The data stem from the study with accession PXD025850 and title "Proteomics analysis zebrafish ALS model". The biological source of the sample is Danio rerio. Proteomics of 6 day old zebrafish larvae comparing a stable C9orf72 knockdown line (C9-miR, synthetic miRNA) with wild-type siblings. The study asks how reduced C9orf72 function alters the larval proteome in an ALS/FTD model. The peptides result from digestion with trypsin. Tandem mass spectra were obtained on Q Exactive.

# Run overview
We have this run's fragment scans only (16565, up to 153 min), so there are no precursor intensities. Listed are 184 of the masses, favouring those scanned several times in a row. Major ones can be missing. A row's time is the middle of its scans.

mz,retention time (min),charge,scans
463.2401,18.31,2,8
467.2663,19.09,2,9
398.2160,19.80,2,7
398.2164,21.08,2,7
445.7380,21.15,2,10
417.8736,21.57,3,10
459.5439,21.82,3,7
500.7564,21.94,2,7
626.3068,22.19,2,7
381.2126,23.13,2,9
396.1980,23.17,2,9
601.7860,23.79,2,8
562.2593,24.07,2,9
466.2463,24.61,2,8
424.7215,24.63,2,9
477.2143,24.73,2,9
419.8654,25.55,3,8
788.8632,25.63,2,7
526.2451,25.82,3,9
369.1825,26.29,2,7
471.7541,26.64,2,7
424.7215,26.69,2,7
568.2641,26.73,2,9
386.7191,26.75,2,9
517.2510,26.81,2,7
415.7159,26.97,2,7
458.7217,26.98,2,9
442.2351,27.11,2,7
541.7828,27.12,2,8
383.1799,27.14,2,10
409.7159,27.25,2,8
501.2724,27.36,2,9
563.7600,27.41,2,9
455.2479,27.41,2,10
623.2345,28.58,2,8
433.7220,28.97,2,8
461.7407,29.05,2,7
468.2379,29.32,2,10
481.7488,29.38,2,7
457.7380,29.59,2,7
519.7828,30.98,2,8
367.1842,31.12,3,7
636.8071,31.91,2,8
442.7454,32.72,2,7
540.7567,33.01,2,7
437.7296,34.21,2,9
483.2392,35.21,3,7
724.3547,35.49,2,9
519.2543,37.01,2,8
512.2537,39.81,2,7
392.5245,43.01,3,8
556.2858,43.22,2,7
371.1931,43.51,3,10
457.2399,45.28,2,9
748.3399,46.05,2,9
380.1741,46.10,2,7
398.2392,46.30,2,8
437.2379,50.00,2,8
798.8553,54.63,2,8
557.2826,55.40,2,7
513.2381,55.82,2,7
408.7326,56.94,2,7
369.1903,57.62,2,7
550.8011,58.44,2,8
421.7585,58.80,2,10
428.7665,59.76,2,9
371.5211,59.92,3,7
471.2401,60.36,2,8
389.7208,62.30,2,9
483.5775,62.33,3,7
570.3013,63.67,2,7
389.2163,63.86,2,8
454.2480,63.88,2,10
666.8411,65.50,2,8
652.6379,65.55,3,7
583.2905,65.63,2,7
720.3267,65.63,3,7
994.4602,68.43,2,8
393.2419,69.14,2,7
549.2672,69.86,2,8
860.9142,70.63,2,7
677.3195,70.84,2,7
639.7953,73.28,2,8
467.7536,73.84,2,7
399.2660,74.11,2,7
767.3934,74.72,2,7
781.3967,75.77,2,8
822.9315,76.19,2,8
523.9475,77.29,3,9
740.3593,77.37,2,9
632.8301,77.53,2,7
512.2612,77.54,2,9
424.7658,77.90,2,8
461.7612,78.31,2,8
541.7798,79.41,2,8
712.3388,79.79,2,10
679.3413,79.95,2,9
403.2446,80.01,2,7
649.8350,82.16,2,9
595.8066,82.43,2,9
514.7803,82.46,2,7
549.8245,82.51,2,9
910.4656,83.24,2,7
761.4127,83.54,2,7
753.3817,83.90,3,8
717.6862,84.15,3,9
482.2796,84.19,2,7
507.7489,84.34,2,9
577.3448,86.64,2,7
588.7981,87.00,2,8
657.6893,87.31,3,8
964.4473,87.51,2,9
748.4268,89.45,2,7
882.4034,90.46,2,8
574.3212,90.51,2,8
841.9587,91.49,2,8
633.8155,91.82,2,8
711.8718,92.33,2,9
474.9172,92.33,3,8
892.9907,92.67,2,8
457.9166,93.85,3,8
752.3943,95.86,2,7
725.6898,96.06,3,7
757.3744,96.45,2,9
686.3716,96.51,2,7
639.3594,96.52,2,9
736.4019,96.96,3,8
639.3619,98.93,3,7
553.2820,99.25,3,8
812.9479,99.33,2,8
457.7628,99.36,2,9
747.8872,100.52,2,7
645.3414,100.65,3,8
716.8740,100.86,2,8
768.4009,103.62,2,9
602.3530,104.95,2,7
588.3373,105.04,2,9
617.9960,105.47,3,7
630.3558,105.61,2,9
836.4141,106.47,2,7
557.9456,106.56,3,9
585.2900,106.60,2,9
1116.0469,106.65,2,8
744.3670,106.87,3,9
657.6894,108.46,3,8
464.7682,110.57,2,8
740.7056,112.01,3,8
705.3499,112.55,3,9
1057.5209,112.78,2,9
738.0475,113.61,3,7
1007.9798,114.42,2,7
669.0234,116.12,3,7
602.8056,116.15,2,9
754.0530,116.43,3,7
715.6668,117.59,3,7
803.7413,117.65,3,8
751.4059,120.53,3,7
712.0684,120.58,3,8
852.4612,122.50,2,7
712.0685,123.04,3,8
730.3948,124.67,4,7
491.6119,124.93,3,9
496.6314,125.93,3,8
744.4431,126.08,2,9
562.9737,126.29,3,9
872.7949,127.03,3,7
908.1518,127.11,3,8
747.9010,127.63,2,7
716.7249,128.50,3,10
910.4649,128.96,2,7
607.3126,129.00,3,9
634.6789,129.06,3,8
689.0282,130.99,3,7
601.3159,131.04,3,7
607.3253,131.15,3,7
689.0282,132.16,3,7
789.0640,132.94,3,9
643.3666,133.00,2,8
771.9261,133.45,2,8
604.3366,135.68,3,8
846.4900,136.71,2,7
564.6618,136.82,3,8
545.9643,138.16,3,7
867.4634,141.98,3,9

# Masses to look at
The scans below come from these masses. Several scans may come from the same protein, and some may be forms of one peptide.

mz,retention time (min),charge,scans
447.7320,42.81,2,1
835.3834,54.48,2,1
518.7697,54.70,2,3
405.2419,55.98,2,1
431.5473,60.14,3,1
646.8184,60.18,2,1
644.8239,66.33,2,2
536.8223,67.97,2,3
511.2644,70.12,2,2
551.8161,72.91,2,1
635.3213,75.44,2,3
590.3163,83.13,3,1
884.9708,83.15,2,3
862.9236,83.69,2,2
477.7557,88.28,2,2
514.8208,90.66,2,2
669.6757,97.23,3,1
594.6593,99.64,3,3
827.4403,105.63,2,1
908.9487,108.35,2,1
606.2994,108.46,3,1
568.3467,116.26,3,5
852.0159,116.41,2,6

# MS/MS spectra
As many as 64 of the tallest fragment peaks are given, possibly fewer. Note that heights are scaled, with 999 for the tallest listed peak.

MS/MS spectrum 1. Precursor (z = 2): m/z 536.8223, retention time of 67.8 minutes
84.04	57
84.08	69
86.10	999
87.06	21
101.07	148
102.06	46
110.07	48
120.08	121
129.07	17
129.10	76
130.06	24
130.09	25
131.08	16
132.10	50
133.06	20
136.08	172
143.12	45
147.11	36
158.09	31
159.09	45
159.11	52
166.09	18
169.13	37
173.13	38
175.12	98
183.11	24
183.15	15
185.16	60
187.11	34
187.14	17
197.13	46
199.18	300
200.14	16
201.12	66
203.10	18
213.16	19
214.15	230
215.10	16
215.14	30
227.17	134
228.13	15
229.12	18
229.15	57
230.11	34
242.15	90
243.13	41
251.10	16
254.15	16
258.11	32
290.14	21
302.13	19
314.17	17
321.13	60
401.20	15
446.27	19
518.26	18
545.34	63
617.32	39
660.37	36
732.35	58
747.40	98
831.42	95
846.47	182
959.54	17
Fragment assignments:
175.12: y1
446.27: y4
545.34: y5
660.37: y6
747.40: y7
846.47: y8
959.54: y9
227.17: b2
158.09: y1-NH3
199.18: a2
159.11: int VS-CO
173.13: int VT-CO
183.11: int VT-H2O
185.16: int IV-CO
187.11: int VS
201.12: int VT
213.16: int IV
215.10: int DV
302.13: int VSD
314.17: int DVV
401.20: int VSDV
86.10: immonium L/I
Sequences that fit:
#1 IIVSDVVTAR: firm
Source protein: Titin isoform X1 (ttn.2, A0AC58GHF7)

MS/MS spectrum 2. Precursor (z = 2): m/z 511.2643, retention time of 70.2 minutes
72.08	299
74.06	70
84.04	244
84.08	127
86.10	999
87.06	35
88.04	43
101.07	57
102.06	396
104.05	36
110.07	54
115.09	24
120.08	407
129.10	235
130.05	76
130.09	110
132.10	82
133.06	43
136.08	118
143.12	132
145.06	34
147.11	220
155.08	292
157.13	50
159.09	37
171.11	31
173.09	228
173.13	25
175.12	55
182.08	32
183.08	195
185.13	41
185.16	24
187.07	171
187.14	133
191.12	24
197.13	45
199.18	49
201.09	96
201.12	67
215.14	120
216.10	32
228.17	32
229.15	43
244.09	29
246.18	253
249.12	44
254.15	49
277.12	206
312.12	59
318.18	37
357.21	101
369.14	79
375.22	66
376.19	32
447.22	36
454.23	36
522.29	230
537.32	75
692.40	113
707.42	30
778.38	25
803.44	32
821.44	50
Fragment assignments:
147.11: y1
246.18: y2
375.22: y3
522.29: y4
692.40: y6
821.44: y7
201.09: b2
129.10: y1-H2O
130.09: y1-NH3
228.17: y2-H2O
229.15: y2-NH3
357.21: y3-H2O
803.44: y7-H2O
183.08: b2-H2O
312.12: b3-H2O
369.14: b4-H2O
102.06: a1
173.09: a2
143.12: int GI-CO
171.11: int GI
187.07: int EG
249.12: int FE-CO
277.12: int FE
318.18: int GIF
376.19: int FEV
447.22: int EGIF
72.08: immonium V
84.04: immonium E-H2O
84.08: immonium K-NH3
86.10: immonium L/I
120.08: immonium F
Sequences that fit:
#1 EAEGIFEVK: firm
Source protein: Titin isoform X1 (ttn.2, A0AC58GHF7)

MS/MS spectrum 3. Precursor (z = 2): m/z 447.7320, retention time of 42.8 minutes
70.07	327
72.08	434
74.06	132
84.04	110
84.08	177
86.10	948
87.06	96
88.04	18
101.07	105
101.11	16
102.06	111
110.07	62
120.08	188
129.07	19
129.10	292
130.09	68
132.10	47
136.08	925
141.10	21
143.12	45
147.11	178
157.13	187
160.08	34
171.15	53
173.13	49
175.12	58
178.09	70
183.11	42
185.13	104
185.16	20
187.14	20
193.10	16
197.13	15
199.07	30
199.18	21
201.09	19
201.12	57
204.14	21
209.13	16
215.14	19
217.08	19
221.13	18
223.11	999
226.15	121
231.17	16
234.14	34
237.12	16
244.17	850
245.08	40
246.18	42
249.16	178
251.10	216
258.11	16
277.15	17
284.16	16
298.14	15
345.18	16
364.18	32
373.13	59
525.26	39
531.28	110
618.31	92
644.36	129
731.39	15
Fragment assignments:
147.11: y1
244.17: y2
531.28: y5
644.36: y6
251.10: b2
364.18: b3
129.10: y1-H2O
130.09: y1-NH3
226.15: y2-H2O
223.11: a2
157.13: int LA-CO
185.13: int LA
199.07: int TD-H2O
217.08: int TD
249.16: int YL-CO
277.15: int YL
70.07: immonium P
74.06: immonium T
84.08: immonium K-NH3
86.10: immonium L/I
88.04: immonium D
101.11: immonium K
136.08: immonium Y
Sequences that fit:
#1 SYLATDPK: good
Source protein: Titin isoform X1 (ttn.2, A0AC58GHF7)

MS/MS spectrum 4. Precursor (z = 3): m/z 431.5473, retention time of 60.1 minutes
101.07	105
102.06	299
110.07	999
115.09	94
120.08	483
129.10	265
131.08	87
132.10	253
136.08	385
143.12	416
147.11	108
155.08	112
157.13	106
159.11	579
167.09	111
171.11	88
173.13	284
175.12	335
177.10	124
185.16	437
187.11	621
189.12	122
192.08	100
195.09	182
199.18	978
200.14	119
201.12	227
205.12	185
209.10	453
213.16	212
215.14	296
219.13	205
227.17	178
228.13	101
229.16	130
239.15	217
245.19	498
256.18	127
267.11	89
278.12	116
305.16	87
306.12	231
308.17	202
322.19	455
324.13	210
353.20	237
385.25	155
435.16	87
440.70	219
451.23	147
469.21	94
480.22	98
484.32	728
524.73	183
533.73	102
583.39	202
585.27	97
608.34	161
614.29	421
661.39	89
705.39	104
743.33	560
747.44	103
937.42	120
Fragment assignments:
175.12: y1
322.19: y2
451.23: y3
614.29: y4
743.33: y5
440.70: y6^2+
937.42: y7
469.21: y7^2+
533.73: y8^2+
227.17: b2
305.16: y2-NH3
524.73: y8-H2O^2+
199.18: a2
306.12: int EGH-H2O
324.13: int EGH
102.06: immonium E
110.07: immonium H
120.08: immonium F
136.08: immonium Y
Sequences that fit:
#1 LIEGHEYEFR: firm
Source protein: Titin isoform X1 (ttn.2, A0AC58GHF7)

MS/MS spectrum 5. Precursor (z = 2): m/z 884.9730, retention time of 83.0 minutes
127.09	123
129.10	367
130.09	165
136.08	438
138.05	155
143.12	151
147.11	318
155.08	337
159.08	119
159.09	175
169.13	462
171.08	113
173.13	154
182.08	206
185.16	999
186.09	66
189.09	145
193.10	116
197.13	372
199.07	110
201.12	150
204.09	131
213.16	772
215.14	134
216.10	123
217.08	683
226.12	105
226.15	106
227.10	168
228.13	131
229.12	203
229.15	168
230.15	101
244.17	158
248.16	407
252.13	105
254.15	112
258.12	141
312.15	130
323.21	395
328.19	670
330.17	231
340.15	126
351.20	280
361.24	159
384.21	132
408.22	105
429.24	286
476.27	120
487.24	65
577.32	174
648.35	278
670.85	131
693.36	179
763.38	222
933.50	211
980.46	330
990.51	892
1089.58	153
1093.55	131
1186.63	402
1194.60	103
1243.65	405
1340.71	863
Fragment assignments:
147.11: y1
248.16: y2
361.24: y3
476.27: y4
577.32: y5
648.35: y6
763.38: y7
990.51: y10
1089.58: y11
1186.63: y12
1243.65: y13
1340.71: y14
670.85: y14^2+
213.16: b2
328.19: b3
429.24: b4
129.10: y1-H2O
130.09: y1-NH3
230.15: y2-H2O
487.24: y10-NH3^2+
185.16: a2
127.09: int PG-CO
155.08: int PG
169.13: int PV-CO
189.09: int DT-CO
197.13: int PV
199.07: int DT-H2O
201.12: int LD-CO
215.14: int IT
217.08: int DT
228.13: int GGL
229.12: int LD
252.13: int PGP
254.15: int GPV
312.15: int LDT-H2O
330.17: int LDT
351.20: int PGPV
408.22: int PGPVG
Sequences that fit:
#1 VLDTPGPVGGLDATDITK: firm
Source protein: Titin isoform X1 (ttn.2, A0AC58GHF7)

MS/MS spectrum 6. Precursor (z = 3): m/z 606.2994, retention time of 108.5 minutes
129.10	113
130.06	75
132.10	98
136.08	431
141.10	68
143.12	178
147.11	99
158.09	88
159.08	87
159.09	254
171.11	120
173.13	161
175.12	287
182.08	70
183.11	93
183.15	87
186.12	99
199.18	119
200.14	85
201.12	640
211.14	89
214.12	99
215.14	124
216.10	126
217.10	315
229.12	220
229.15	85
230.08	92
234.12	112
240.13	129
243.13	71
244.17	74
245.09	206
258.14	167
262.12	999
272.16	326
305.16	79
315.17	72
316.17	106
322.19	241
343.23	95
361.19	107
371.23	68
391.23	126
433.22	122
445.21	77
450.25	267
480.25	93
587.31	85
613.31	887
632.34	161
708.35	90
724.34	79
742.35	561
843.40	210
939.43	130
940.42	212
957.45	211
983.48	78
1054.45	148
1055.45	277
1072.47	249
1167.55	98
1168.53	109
Fragment assignments:
175.12: y1
322.19: y2
450.25: y3
613.31: y4
742.35: y5
843.40: y6
957.45: y7
1072.47: y8
262.12: b2
361.19: b3
632.34: b6
158.09: y1-NH3
305.16: y2-NH3
433.22: y3-NH3
724.34: y5-H2O
939.43: y7-H2O
940.42: y7-NH3
1054.45: y8-H2O
1055.45: y8-NH3
1167.55: y9-H2O
1168.53: y9-NH3
245.09: b2-NH3
445.21: b4-NH3
234.12: a2
143.12: int GL-CO
159.08: int TG
171.11: int GL
173.13: int VT-CO
183.11: int VT-H2O
186.12: int NV-CO
201.12: int VT
214.12: int NV
216.10: int NT
229.12: int ID
230.08: int DN
240.13: int VTG-H2O
258.14: int VTG
272.16: int TGL
315.17: int NVT
371.23: int VTGL
136.08: immonium Y
Sequences that fit:
#1 FNVTGLIDNTEYQFR: firm
Source protein: Titin isoform X1 (ttn.2, A0AC58GHF7)

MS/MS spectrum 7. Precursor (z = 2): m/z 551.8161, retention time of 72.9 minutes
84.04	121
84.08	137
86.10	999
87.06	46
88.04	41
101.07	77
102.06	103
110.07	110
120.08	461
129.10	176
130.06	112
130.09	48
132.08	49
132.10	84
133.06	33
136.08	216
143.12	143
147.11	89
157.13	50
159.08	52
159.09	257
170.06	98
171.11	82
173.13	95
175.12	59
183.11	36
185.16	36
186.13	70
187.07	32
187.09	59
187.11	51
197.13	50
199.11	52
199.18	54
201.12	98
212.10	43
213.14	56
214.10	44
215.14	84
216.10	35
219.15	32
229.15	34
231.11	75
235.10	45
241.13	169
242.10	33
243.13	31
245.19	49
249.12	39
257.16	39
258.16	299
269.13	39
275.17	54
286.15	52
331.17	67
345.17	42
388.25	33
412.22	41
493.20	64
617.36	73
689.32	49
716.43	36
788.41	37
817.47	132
Fragment assignments:
147.11: y1
275.17: y2
388.25: y3
617.36: y6
716.43: y7
817.47: y8
286.15: b2
129.10: y1-H2O
130.09: y1-NH3
257.16: y2-H2O
258.16: a2
84.04: immonium Q-NH3
84.08: immonium K-NH3
86.10: immonium L/I
101.07: immonium Q
159.09: immonium W
Sequences that fit:
#1 WVTVASAIQK: firm
Source protein: Titin isoform X1 (ttn.2, A0AC58GHF7)

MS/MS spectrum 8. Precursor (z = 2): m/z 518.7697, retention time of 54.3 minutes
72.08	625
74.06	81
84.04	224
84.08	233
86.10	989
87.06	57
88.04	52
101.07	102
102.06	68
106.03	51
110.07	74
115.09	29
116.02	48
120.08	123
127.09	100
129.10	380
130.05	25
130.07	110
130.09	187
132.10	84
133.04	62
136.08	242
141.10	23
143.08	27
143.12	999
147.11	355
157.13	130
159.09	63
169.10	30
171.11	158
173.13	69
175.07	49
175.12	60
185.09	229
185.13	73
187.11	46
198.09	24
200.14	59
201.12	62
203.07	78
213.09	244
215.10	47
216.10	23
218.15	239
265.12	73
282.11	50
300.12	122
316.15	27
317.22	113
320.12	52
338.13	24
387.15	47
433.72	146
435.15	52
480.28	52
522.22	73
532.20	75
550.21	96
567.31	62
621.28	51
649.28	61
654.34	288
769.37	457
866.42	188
Fragment assignments:
147.11: y1
218.15: y2
317.22: y3
480.28: y4
567.31: y5
654.34: y6
769.37: y7
866.42: y8
433.72: y8^2+
171.11: b2
129.10: y1-H2O
130.09: y1-NH3
200.14: y2-H2O
201.12: y2-NH3
143.12: a2
175.07: int SS
185.09: int PD-CO
203.07: int DS
213.09: int PD
282.11: int PDS-H2O
300.12: int PDS
320.12: int SSY-H2O
338.13: int SSY
387.15: int PDSS
550.21: int PDSSY
649.28: int PDSSYV
72.08: immonium V
84.08: immonium K-NH3
86.10: immonium L/I
88.04: immonium D
136.08: immonium Y
Sequences that fit:
#1 GLPDSSYVAK: firm
Source protein: Titin isoform X1 (ttn.2, A0AC58GHF7)

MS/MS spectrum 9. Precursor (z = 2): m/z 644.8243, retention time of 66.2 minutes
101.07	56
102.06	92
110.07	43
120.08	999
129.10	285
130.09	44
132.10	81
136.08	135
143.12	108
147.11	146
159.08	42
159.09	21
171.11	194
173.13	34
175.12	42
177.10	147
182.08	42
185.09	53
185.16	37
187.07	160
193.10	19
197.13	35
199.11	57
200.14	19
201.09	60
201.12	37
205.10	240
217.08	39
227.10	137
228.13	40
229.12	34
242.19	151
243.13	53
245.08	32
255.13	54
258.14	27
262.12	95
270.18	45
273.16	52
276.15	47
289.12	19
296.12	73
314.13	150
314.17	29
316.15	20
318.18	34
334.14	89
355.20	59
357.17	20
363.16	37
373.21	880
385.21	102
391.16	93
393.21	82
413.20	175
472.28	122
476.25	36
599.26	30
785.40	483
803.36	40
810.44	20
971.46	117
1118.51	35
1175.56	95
Fragment assignments:
147.11: y1
276.15: y2
373.21: y3
472.28: y4
785.40: y7
393.21: y7^2+
971.46: y9
1175.56: y11
171.11: b2
318.18: b3
129.10: y1-H2O
130.09: y1-NH3
258.14: y2-H2O
355.20: y3-H2O
143.12: a2
159.08: int GE-CO
177.10: int GF-CO
185.09: int PS
187.07: int GE
197.13: int VP
199.11: int EP-CO
201.12: int EV-CO
205.10: int GF
217.08: int SE
227.10: int EP
229.12: int EV
262.12: int GFG
296.12: int EPS-H2O
314.13: int EPS
316.15: int SEV
334.14: int FGE
391.16: int GFGE
413.20: int PSEV
102.06: immonium E
120.08: immonium F
Sequences that fit:
#1 IGFGEPSEVPEK: firm
Source protein: Titin isoform X1 (ttn.2, A0AC58GHF7)

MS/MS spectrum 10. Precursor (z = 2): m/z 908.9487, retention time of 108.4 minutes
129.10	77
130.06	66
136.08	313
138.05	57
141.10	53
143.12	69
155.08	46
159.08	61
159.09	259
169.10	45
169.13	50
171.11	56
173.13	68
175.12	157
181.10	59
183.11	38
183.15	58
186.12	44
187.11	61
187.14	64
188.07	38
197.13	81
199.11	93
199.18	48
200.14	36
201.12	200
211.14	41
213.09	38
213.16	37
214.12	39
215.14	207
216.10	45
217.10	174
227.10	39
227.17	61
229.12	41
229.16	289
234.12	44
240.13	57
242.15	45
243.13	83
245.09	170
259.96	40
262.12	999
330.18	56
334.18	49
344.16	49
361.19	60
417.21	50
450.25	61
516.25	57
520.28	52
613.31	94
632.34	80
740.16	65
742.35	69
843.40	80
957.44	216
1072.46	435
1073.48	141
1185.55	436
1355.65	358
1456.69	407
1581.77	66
The same neutral mass as scan 6, at another charge and at about the same time. Shared peaks include that scan's b6, y1, y3, y4, y5, y6, y7 and y8.
Fragment assignments:
175.12: y1
450.25: y3
613.31: y4
742.35: y5
843.40: y6
957.44: y7
1072.46: y8
1185.55: y9
1355.65: y11
1456.69: y12
262.12: b2
361.19: b3
632.34: b6
245.09: b2-NH3
344.16: b3-NH3
234.12: a2
143.12: int GL-CO
159.08: int TG
171.11: int GL
173.13: int VT-CO
183.11: int VT-H2O
186.12: int NV-CO
199.18: int LI-CO
201.12: int VT
214.12: int NV
216.10: int NT
227.17: int LI
229.12: int ID
136.08: immonium Y
Sequences that fit:
#1 FNVTGLIDNTEYQFR: firm
Source protein: Titin isoform X1 (ttn.2, A0AC58GHF7)

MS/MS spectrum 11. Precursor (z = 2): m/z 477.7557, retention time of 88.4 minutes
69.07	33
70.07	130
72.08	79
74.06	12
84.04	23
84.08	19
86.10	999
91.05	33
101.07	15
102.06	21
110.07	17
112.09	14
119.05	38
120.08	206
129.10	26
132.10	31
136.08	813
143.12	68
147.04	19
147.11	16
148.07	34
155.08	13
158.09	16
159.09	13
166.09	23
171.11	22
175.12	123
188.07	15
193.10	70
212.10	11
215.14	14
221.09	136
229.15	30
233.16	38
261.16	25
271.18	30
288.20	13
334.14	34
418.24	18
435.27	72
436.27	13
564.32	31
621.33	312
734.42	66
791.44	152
Fragment assignments:
175.12: y1
288.20: y2
435.27: y3
564.32: y4
621.33: y5
734.42: y6
791.44: y7
221.09: b2
158.09: y1-NH3
271.18: y2-NH3
418.24: y3-NH3
193.10: a2
143.12: int GI-CO
171.11: int GI
233.16: int FL-CO
261.16: int FL
334.14: int GEF
84.04: immonium E-H2O
86.10: immonium L/I
102.06: immonium E
112.09: immonium R-NH3
120.08: immonium F
136.08: immonium Y
Sequences that fit:
#1 YGIGEFLR: firm
Source protein: Titin isoform X1 (ttn.2, A0AC58GHF7)

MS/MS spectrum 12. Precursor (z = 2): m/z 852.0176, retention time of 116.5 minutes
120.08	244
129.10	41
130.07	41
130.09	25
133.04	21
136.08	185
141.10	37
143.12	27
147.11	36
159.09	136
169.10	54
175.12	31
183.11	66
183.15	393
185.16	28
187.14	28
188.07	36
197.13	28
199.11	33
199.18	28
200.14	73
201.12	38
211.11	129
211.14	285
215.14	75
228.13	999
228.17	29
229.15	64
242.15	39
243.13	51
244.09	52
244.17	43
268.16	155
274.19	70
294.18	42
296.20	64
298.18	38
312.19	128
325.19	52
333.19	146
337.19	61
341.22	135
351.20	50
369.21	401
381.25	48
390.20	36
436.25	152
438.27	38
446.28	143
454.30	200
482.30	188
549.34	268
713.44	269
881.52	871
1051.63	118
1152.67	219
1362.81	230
Fragment assignments:
147.11: y1
333.19: y2
446.28: y3
713.44: y6
881.52: y8
1051.63: y10
1152.67: y11
1362.81: y13
228.13: b2
341.22: b3
438.27: b4
129.10: y1-H2O
130.09: y1-NH3
211.11: b2-NH3
200.14: a2
141.10: int PA-CO
169.10: int PA
183.15: int IP-CO
187.14: int IT-CO
197.13: int IT-H2O
211.14: int IP
215.14: int IT
268.16: int GIP
294.18: int PIT-H2O
312.19: int PIT
325.19: int NIP
337.19: int PAPA
369.21: int PITG
381.25: int PAVI
436.25: int PAPAV
482.30: int PITGI
549.34: int PAPAVI
159.09: immonium W
Sequences that fit:
#1 LNIPITGIPAPAVIWK: firm
Source protein: Titin isoform X1 (ttn.2, A0AC58GHF7)

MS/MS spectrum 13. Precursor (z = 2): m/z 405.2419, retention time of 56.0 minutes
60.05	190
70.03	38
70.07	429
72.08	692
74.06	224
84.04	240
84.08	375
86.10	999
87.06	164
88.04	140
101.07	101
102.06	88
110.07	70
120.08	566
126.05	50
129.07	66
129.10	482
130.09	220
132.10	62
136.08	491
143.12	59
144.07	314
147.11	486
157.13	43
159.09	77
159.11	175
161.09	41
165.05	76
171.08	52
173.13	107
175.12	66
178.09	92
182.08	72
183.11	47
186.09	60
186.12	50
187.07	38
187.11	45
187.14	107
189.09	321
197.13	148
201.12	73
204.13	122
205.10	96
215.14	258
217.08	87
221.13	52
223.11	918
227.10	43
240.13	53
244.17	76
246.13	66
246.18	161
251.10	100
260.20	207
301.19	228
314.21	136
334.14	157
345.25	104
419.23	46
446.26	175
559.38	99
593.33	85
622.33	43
Fragment assignments:
147.11: y1
246.18: y2
345.25: y3
559.38: y5
251.10: b2
129.10: y1-H2O
130.09: y1-NH3
334.14: b3-H2O
60.05: a1
223.11: a2
314.21: int TIV
72.08: immonium V
74.06: immonium T
84.08: immonium K-NH3
86.10: immonium L/I
136.08: immonium Y
Sequences that fit:
#1 SYTIVVK: fair
Source protein: Titin isoform X1 (ttn.2, A0AC58GHF7), if the peptide is right

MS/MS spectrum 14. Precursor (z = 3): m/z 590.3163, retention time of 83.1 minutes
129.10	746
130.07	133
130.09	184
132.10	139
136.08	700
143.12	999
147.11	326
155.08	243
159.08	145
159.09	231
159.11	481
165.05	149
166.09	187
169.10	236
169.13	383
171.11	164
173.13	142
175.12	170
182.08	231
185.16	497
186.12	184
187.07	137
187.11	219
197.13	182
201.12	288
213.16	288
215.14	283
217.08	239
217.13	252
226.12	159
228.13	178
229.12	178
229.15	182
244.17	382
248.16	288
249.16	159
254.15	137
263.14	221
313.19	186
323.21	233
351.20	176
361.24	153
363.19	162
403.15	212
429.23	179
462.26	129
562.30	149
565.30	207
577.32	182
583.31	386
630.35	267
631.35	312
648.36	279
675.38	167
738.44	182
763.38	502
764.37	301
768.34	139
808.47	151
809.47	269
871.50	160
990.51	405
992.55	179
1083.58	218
The same neutral mass as scan 5, in a different charge state and at about the same time. Shared peaks include that scan's b4, y1, y2, y3, y5, y6, y7 and y10.
Fragment assignments:
147.11: y1
248.16: y2
361.24: y3
577.32: y5
648.36: y6
763.38: y7
990.51: y10
213.16: b2
429.23: b4
583.31: b6
129.10: y1-H2O
130.09: y1-NH3
630.35: y6-H2O
565.30: b6-H2O
185.16: a2
228.13: int GGL
254.15: int GPV
351.20: int PGPV
403.15: int DATD
Sequences that fit:
#1 VLDTPGPVGGLDATDITK: firm
Source protein: Titin isoform X1 (ttn.2, A0AC58GHF7)

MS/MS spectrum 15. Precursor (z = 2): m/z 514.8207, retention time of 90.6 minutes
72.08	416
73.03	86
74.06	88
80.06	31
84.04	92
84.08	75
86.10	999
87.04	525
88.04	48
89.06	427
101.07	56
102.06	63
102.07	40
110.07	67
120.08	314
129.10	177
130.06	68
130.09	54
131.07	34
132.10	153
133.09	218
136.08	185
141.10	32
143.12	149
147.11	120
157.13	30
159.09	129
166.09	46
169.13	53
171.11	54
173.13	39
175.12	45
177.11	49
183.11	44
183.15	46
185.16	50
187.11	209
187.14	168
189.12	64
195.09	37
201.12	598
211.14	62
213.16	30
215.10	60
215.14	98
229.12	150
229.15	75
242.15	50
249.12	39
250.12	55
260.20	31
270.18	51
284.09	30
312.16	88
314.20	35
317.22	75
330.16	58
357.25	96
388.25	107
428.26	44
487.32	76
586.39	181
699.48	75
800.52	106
Fragment assignments:
147.11: y1
260.20: y2
317.22: y3
388.25: y4
487.32: y5
586.39: y6
699.48: y7
800.52: y8
229.12: b2
330.16: b3
129.10: y1-H2O
130.09: y1-NH3
312.16: b3-H2O
88.04: a1
201.12: a2
143.12: int VA-CO
171.11: int VA
185.16: int IV-CO
187.14: int LT-CO
213.16: int IV
215.14: int LT
242.15: int AGL
270.18: int VVA
314.20: int TIV
72.08: immonium V
74.06: immonium T
84.08: immonium K-NH3
86.10: immonium L/I
Sequences that fit:
#1 DLTIVVAGLK: firm
Source protein: Titin isoform X1 (ttn.2, A0AC58GHF7)

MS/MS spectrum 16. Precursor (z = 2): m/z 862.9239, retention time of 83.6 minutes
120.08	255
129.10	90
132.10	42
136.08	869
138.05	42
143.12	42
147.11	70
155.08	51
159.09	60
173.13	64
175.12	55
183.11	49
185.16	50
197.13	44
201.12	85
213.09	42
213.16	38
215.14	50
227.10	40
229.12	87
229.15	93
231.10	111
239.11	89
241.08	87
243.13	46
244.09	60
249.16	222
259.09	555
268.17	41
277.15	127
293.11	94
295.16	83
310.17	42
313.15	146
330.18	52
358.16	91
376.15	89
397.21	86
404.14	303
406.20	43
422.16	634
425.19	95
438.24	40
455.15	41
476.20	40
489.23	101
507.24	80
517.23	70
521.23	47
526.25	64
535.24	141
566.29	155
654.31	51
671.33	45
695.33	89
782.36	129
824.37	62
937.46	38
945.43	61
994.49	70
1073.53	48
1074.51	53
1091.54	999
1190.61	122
Fragment assignments:
147.11: y1
310.17: y2
438.24: y3
566.29: y5
695.33: y6
824.37: y7
937.46: y8
994.49: y9
1091.54: y10
1190.61: y11
259.09: b2
422.16: b3
535.24: b4
129.10: y1-H2O
489.23: y9-NH3^2+
1073.53: y10-H2O
1074.51: y10-NH3
241.08: b2-H2O
404.14: b3-H2O
517.23: b4-H2O
231.10: a2
507.24: a4
155.08: int PG
185.16: int IV-CO
197.13: int VP
213.16: int IV
215.14: int LE-CO
243.13: int LE
249.16: int YI-CO
268.17: int PGL
277.15: int YI
293.11: int EY
397.21: int PGLE
406.20: int EYI
526.25: int PGLEE
136.08: immonium Y
Sequences that fit:
#1 EEYIVPGLEEGAQYK: firm
Source protein: Titin isoform X1 (ttn.2, A0AC58GHF7)

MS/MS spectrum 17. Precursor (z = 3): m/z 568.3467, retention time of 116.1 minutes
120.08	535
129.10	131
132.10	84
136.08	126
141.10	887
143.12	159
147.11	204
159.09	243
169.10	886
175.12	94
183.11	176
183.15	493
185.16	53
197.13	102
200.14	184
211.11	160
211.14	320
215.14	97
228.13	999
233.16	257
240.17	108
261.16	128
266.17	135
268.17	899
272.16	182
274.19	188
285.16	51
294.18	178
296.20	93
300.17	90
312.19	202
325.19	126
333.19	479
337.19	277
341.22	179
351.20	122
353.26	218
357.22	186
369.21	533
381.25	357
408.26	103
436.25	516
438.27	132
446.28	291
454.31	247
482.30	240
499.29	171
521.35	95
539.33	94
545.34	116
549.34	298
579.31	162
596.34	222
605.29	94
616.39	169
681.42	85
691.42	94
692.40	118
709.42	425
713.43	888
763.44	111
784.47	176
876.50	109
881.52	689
Same neutral mass as scan 12, in a different charge state and at about the same time. Recurring here: scan 12's b2, b3, b4, y1, y2, y3, y6 and y8.
Fragment assignments:
147.11: y1
333.19: y2
446.28: y3
545.34: y4
616.39: y5
713.43: y6
357.22: y6^2+
784.47: y7
881.52: y8
228.13: b2
341.22: b3
438.27: b4
709.42: b7
129.10: y1-H2O
211.11: b2-NH3
691.42: b7-H2O
692.40: b7-NH3
200.14: a2
681.42: a7
268.17: int GIP
272.16: int ITG
294.18: int PIT-H2O
312.19: int PIT
325.19: int NIP
337.19: int PAPA
369.21: int PITG
381.25: int PAVI
436.25: int PAPAV
549.34: int PAPAVI
159.09: immonium W
Sequences that fit:
#1 LNIPITGIPAPAVIWK: firm
Source protein: Titin isoform X1 (ttn.2, A0AC58GHF7)

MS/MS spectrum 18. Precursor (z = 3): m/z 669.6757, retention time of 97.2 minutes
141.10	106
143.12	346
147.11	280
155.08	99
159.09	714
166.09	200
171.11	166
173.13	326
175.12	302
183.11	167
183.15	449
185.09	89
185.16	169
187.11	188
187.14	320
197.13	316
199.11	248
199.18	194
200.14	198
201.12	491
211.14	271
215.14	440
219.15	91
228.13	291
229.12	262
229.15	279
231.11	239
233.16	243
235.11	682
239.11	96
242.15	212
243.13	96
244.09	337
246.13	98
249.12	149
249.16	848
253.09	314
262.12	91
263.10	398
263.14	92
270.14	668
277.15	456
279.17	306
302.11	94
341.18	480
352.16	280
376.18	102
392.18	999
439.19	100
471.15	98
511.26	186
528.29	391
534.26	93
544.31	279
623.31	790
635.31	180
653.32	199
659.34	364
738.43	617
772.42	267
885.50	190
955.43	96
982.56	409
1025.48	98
Fragment assignments:
147.11: y1
544.31: y6
659.34: y7
772.42: y8
885.50: y9
982.56: y10
253.09: b2
352.16: b3
439.19: b4
653.32: b6
1025.48: b9
229.15: y2-NH3
534.26: b5-H2O
635.31: b6-H2O
341.18: int GSPV
159.09: immonium W
Sequences that fit:
#1 DHVSITWDAPLIDGGSPVK: firm
Source protein: Titin isoform X1 (ttn.2, A0AC58GHF7)

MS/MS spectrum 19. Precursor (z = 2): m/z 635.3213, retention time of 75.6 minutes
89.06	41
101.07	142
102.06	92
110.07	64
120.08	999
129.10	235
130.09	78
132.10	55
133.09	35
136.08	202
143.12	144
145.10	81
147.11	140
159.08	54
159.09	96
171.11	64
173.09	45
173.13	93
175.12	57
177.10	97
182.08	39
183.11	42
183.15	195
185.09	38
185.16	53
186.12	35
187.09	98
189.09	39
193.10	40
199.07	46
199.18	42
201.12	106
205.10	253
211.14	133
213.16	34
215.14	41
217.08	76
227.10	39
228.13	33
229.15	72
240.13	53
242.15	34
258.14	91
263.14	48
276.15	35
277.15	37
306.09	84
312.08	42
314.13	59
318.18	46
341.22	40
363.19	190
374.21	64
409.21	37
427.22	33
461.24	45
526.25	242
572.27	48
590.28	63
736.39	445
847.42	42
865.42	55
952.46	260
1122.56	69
Fragment assignments:
147.11: y1
276.15: y2
363.19: y3
526.25: y4
736.39: y6
865.42: y7
952.46: y8
1122.56: y10
205.10: b2
318.18: b3
129.10: y1-H2O
130.09: y1-NH3
258.14: y2-H2O
847.42: y7-H2O
177.10: a2
143.12: int GI-CO
171.11: int GI
173.13: int IS-CO
183.11: int IS-H2O
183.15: int PI-CO
189.09: int SE-CO
199.07: int SE-H2O
201.12: int IS
211.14: int PI
217.08: int SE
227.10: int EP
277.15: int IY
314.13: int SEP
374.21: int PIY
427.22: int ISEP
461.24: int PIYS
590.28: int PIYSE
102.06: immonium E
120.08: immonium F
136.08: immonium Y
Sequences that fit:
#1 FGISEPIYSEK: firm
Source protein: Titin isoform X1 (ttn.2, A0AC58GHF7)

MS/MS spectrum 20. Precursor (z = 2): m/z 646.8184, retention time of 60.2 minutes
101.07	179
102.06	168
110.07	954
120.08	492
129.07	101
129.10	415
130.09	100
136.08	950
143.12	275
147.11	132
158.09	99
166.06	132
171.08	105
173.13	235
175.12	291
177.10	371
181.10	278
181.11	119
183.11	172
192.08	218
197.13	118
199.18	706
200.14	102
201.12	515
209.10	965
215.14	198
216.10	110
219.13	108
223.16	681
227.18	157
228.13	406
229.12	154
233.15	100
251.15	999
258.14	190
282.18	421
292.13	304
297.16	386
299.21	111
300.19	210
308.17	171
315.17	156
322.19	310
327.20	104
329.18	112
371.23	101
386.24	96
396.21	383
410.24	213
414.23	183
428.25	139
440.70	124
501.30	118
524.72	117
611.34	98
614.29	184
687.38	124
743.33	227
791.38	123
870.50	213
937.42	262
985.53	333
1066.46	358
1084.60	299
The same neutral mass as scan 4, in a different charge state and at about the same time. Shared peaks include that scan's b2, y1, y2, y4, y5, y6^2+ and y7.
Fragment assignments:
175.12: y1
322.19: y2
614.29: y4
743.33: y5
440.70: y6^2+
937.42: y7
1066.46: y8
227.18: b2
158.09: y1-NH3
524.72: y8-H2O^2+
199.18: a2
102.06: immonium E
110.07: immonium H
120.08: immonium F
136.08: immonium Y
Sequences that fit:
#1 LIEGHEYEFR: firm
Source protein: Titin isoform X1 (ttn.2, A0AC58GHF7)

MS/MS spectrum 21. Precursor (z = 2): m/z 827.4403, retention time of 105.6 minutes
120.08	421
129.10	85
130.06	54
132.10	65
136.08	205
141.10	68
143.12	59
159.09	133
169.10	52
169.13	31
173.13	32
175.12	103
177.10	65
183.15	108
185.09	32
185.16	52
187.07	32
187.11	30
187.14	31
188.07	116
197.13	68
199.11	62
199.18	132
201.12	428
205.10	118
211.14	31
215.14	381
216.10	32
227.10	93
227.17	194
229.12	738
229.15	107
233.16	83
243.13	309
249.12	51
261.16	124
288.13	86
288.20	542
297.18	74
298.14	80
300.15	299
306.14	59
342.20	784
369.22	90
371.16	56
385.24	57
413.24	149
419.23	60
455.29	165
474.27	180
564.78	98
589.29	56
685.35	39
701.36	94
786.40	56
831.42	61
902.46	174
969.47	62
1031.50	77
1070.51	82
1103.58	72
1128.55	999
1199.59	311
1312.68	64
Fragment assignments:
175.12: y1
288.20: y2
474.27: y4
589.29: y5
831.42: y7
902.46: y8
1031.50: y9
1128.55: y10
564.78: y10^2+
1199.59: y11
1312.68: y12
229.12: b2
342.20: b3
455.29: b4
685.35: y6-NH3
201.12: a2
141.10: int AP-CO
169.10: int AP
187.07: int DA
199.11: int PE-CO
199.18: int IL-CO
215.14: int EL-CO
227.10: int PE
227.17: int IL
243.13: int EL
298.14: int APE
300.15: int LDA
Sequences that fit:
#1 DILLAPEAELDADLR: firm
Source protein: Titin isoform X1 (ttn.2, A0AC58GHF7)

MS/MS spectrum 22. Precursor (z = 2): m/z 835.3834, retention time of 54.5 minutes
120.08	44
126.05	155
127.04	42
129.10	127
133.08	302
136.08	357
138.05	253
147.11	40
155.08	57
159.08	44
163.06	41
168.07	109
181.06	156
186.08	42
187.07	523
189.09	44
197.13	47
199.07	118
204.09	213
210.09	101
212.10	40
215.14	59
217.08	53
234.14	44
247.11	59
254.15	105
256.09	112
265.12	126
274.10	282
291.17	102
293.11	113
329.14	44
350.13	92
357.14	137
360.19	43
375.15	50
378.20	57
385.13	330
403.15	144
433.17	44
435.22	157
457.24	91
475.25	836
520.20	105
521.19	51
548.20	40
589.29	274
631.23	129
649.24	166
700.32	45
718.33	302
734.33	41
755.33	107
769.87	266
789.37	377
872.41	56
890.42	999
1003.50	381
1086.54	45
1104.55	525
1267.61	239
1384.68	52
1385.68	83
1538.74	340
Fragment assignments:
147.11: y1
234.14: y2
291.17: y3
378.20: y4
475.25: y5
589.29: y6
718.33: y7
789.37: y8
890.42: y9
1003.50: y10
1104.55: y11
1267.61: y12
217.08: b2
274.10: b3
403.15: b4
129.10: y1-H2O
457.24: y5-H2O
700.32: y7-H2O
872.41: y9-H2O
1086.54: y11-H2O
199.07: b2-H2O
256.09: b3-H2O
385.13: b4-H2O
548.20: b5-H2O
649.24: b6-H2O
189.09: a2
375.15: a4
159.08: int GE-CO
187.07: int GE
197.13: int TI-H2O
212.10: int NP
215.14: int TI
247.11: int YT-H2O
265.12: int YT
293.11: int EY
329.14: int PSGS
350.13: int GEY
136.08: immonium Y
Sequences that fit:
#1 ESGEYTITAENPSGSK: firm
Source protein: Titin isoform X1 (ttn.2, A0AC58GHF7)

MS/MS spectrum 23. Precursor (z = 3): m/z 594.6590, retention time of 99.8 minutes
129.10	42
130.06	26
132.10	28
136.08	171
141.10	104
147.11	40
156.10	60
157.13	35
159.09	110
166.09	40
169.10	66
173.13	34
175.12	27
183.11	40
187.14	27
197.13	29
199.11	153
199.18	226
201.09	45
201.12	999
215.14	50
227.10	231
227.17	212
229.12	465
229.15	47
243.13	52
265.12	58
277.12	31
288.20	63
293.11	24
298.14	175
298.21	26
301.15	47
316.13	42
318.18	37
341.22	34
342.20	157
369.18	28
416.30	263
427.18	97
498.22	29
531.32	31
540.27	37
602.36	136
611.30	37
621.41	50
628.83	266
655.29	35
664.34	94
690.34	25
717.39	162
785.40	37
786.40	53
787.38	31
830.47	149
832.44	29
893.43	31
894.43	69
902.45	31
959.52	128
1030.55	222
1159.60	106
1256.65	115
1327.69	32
Compared with scan 21, the neutral mass is about 128.09 Da heavier. The peaks in common include scan 21's b2 and b3. Shifted by that mass: that scan's y2 to 416.30 (y3 here), y4 to 602.36 (y5 here), y5 to 717.39 (y6 here), y7 to 959.52 (y8 here), y8 to 1030.55 (y9 here).
Fragment assignments:
147.11: y1
416.30: y3
531.32: y4
602.36: y5
717.39: y6
830.47: y7
959.52: y8
1030.55: y9
1159.60: y10
1256.65: y11
628.83: y11^2+
1327.69: y12
664.34: y12^2+
229.12: b2
342.20: b3
129.10: y1-H2O
201.12: a2
141.10: int AP-CO
169.10: int AP
199.11: int PE-CO
199.18: int IL-CO
201.09: int EA
215.14: int EL-CO
227.10: int PE
227.17: int IL
243.13: int EL
298.14: int APE
298.21: int LLA
369.18: int APEA
427.18: int PEAE
540.27: int PEAEL
655.29: int PEAELD
Sequences that fit:
#1 DILLAPEAELDADLRK: firm
Source protein: Titin isoform X1 (ttn.2, A0AC58GHF7)

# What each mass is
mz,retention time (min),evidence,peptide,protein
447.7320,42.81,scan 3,SYLATDPK,ttn.2
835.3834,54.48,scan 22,ESGEYTITAENPSGSK,ttn.2
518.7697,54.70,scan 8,GLPDSSYVAK,ttn.2
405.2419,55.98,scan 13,SYTIVVK (uncertain),"ttn.2, if the peptide is right"
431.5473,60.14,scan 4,LIEGHEYEFR,ttn.2
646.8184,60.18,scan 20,LIEGHEYEFR,ttn.2
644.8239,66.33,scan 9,IGFGEPSEVPEK,ttn.2
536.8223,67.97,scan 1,IIVSDVVTAR,ttn.2
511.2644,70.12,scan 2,EAEGIFEVK,ttn.2
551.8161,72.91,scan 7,WVTVASAIQK,ttn.2
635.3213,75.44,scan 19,FGISEPIYSEK,ttn.2
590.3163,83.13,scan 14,VLDTPGPVGGLDATDITK,ttn.2
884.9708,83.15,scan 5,VLDTPGPVGGLDATDITK,ttn.2
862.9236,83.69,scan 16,EEYIVPGLEEGAQYK,ttn.2
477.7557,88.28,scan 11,YGIGEFLR,ttn.2
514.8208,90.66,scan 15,DLTIVVAGLK,ttn.2
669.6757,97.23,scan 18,DHVSITWDAPLIDGGSPVK,ttn.2
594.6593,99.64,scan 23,DILLAPEAELDADLRK,ttn.2
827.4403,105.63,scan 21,DILLAPEAELDADLR,ttn.2
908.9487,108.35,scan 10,FNVTGLIDNTEYQFR,ttn.2
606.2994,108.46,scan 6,FNVTGLIDNTEYQFR,ttn.2
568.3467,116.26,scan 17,LNIPITGIPAPAVIWK,ttn.2
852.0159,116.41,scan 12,LNIPITGIPAPAVIWK,ttn.2

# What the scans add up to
- Scans 1, 2, 3, 4, 5, 6, 7, 8, 9, 10, 11, 12, 14, 15, 16, 17, 18, 19, 20, 21, 22 and 23: 18 peptides of Titin isoform X1 (ttn.2, A0AC58GHF7). These scans cover residues 17393-17410, 17487-17494, 17553-17562, 17584-17592, 17600-17609, 17769-17779, 17946-17960, 18059-18074, 18151-18160, 18348-18362, 18369-18380, 18385-18400, 18500-18518, 18685-18694, 18701-18716, 18822-18831 and 18855-18862 of its 31820 residues. Scan 13 may belong here too.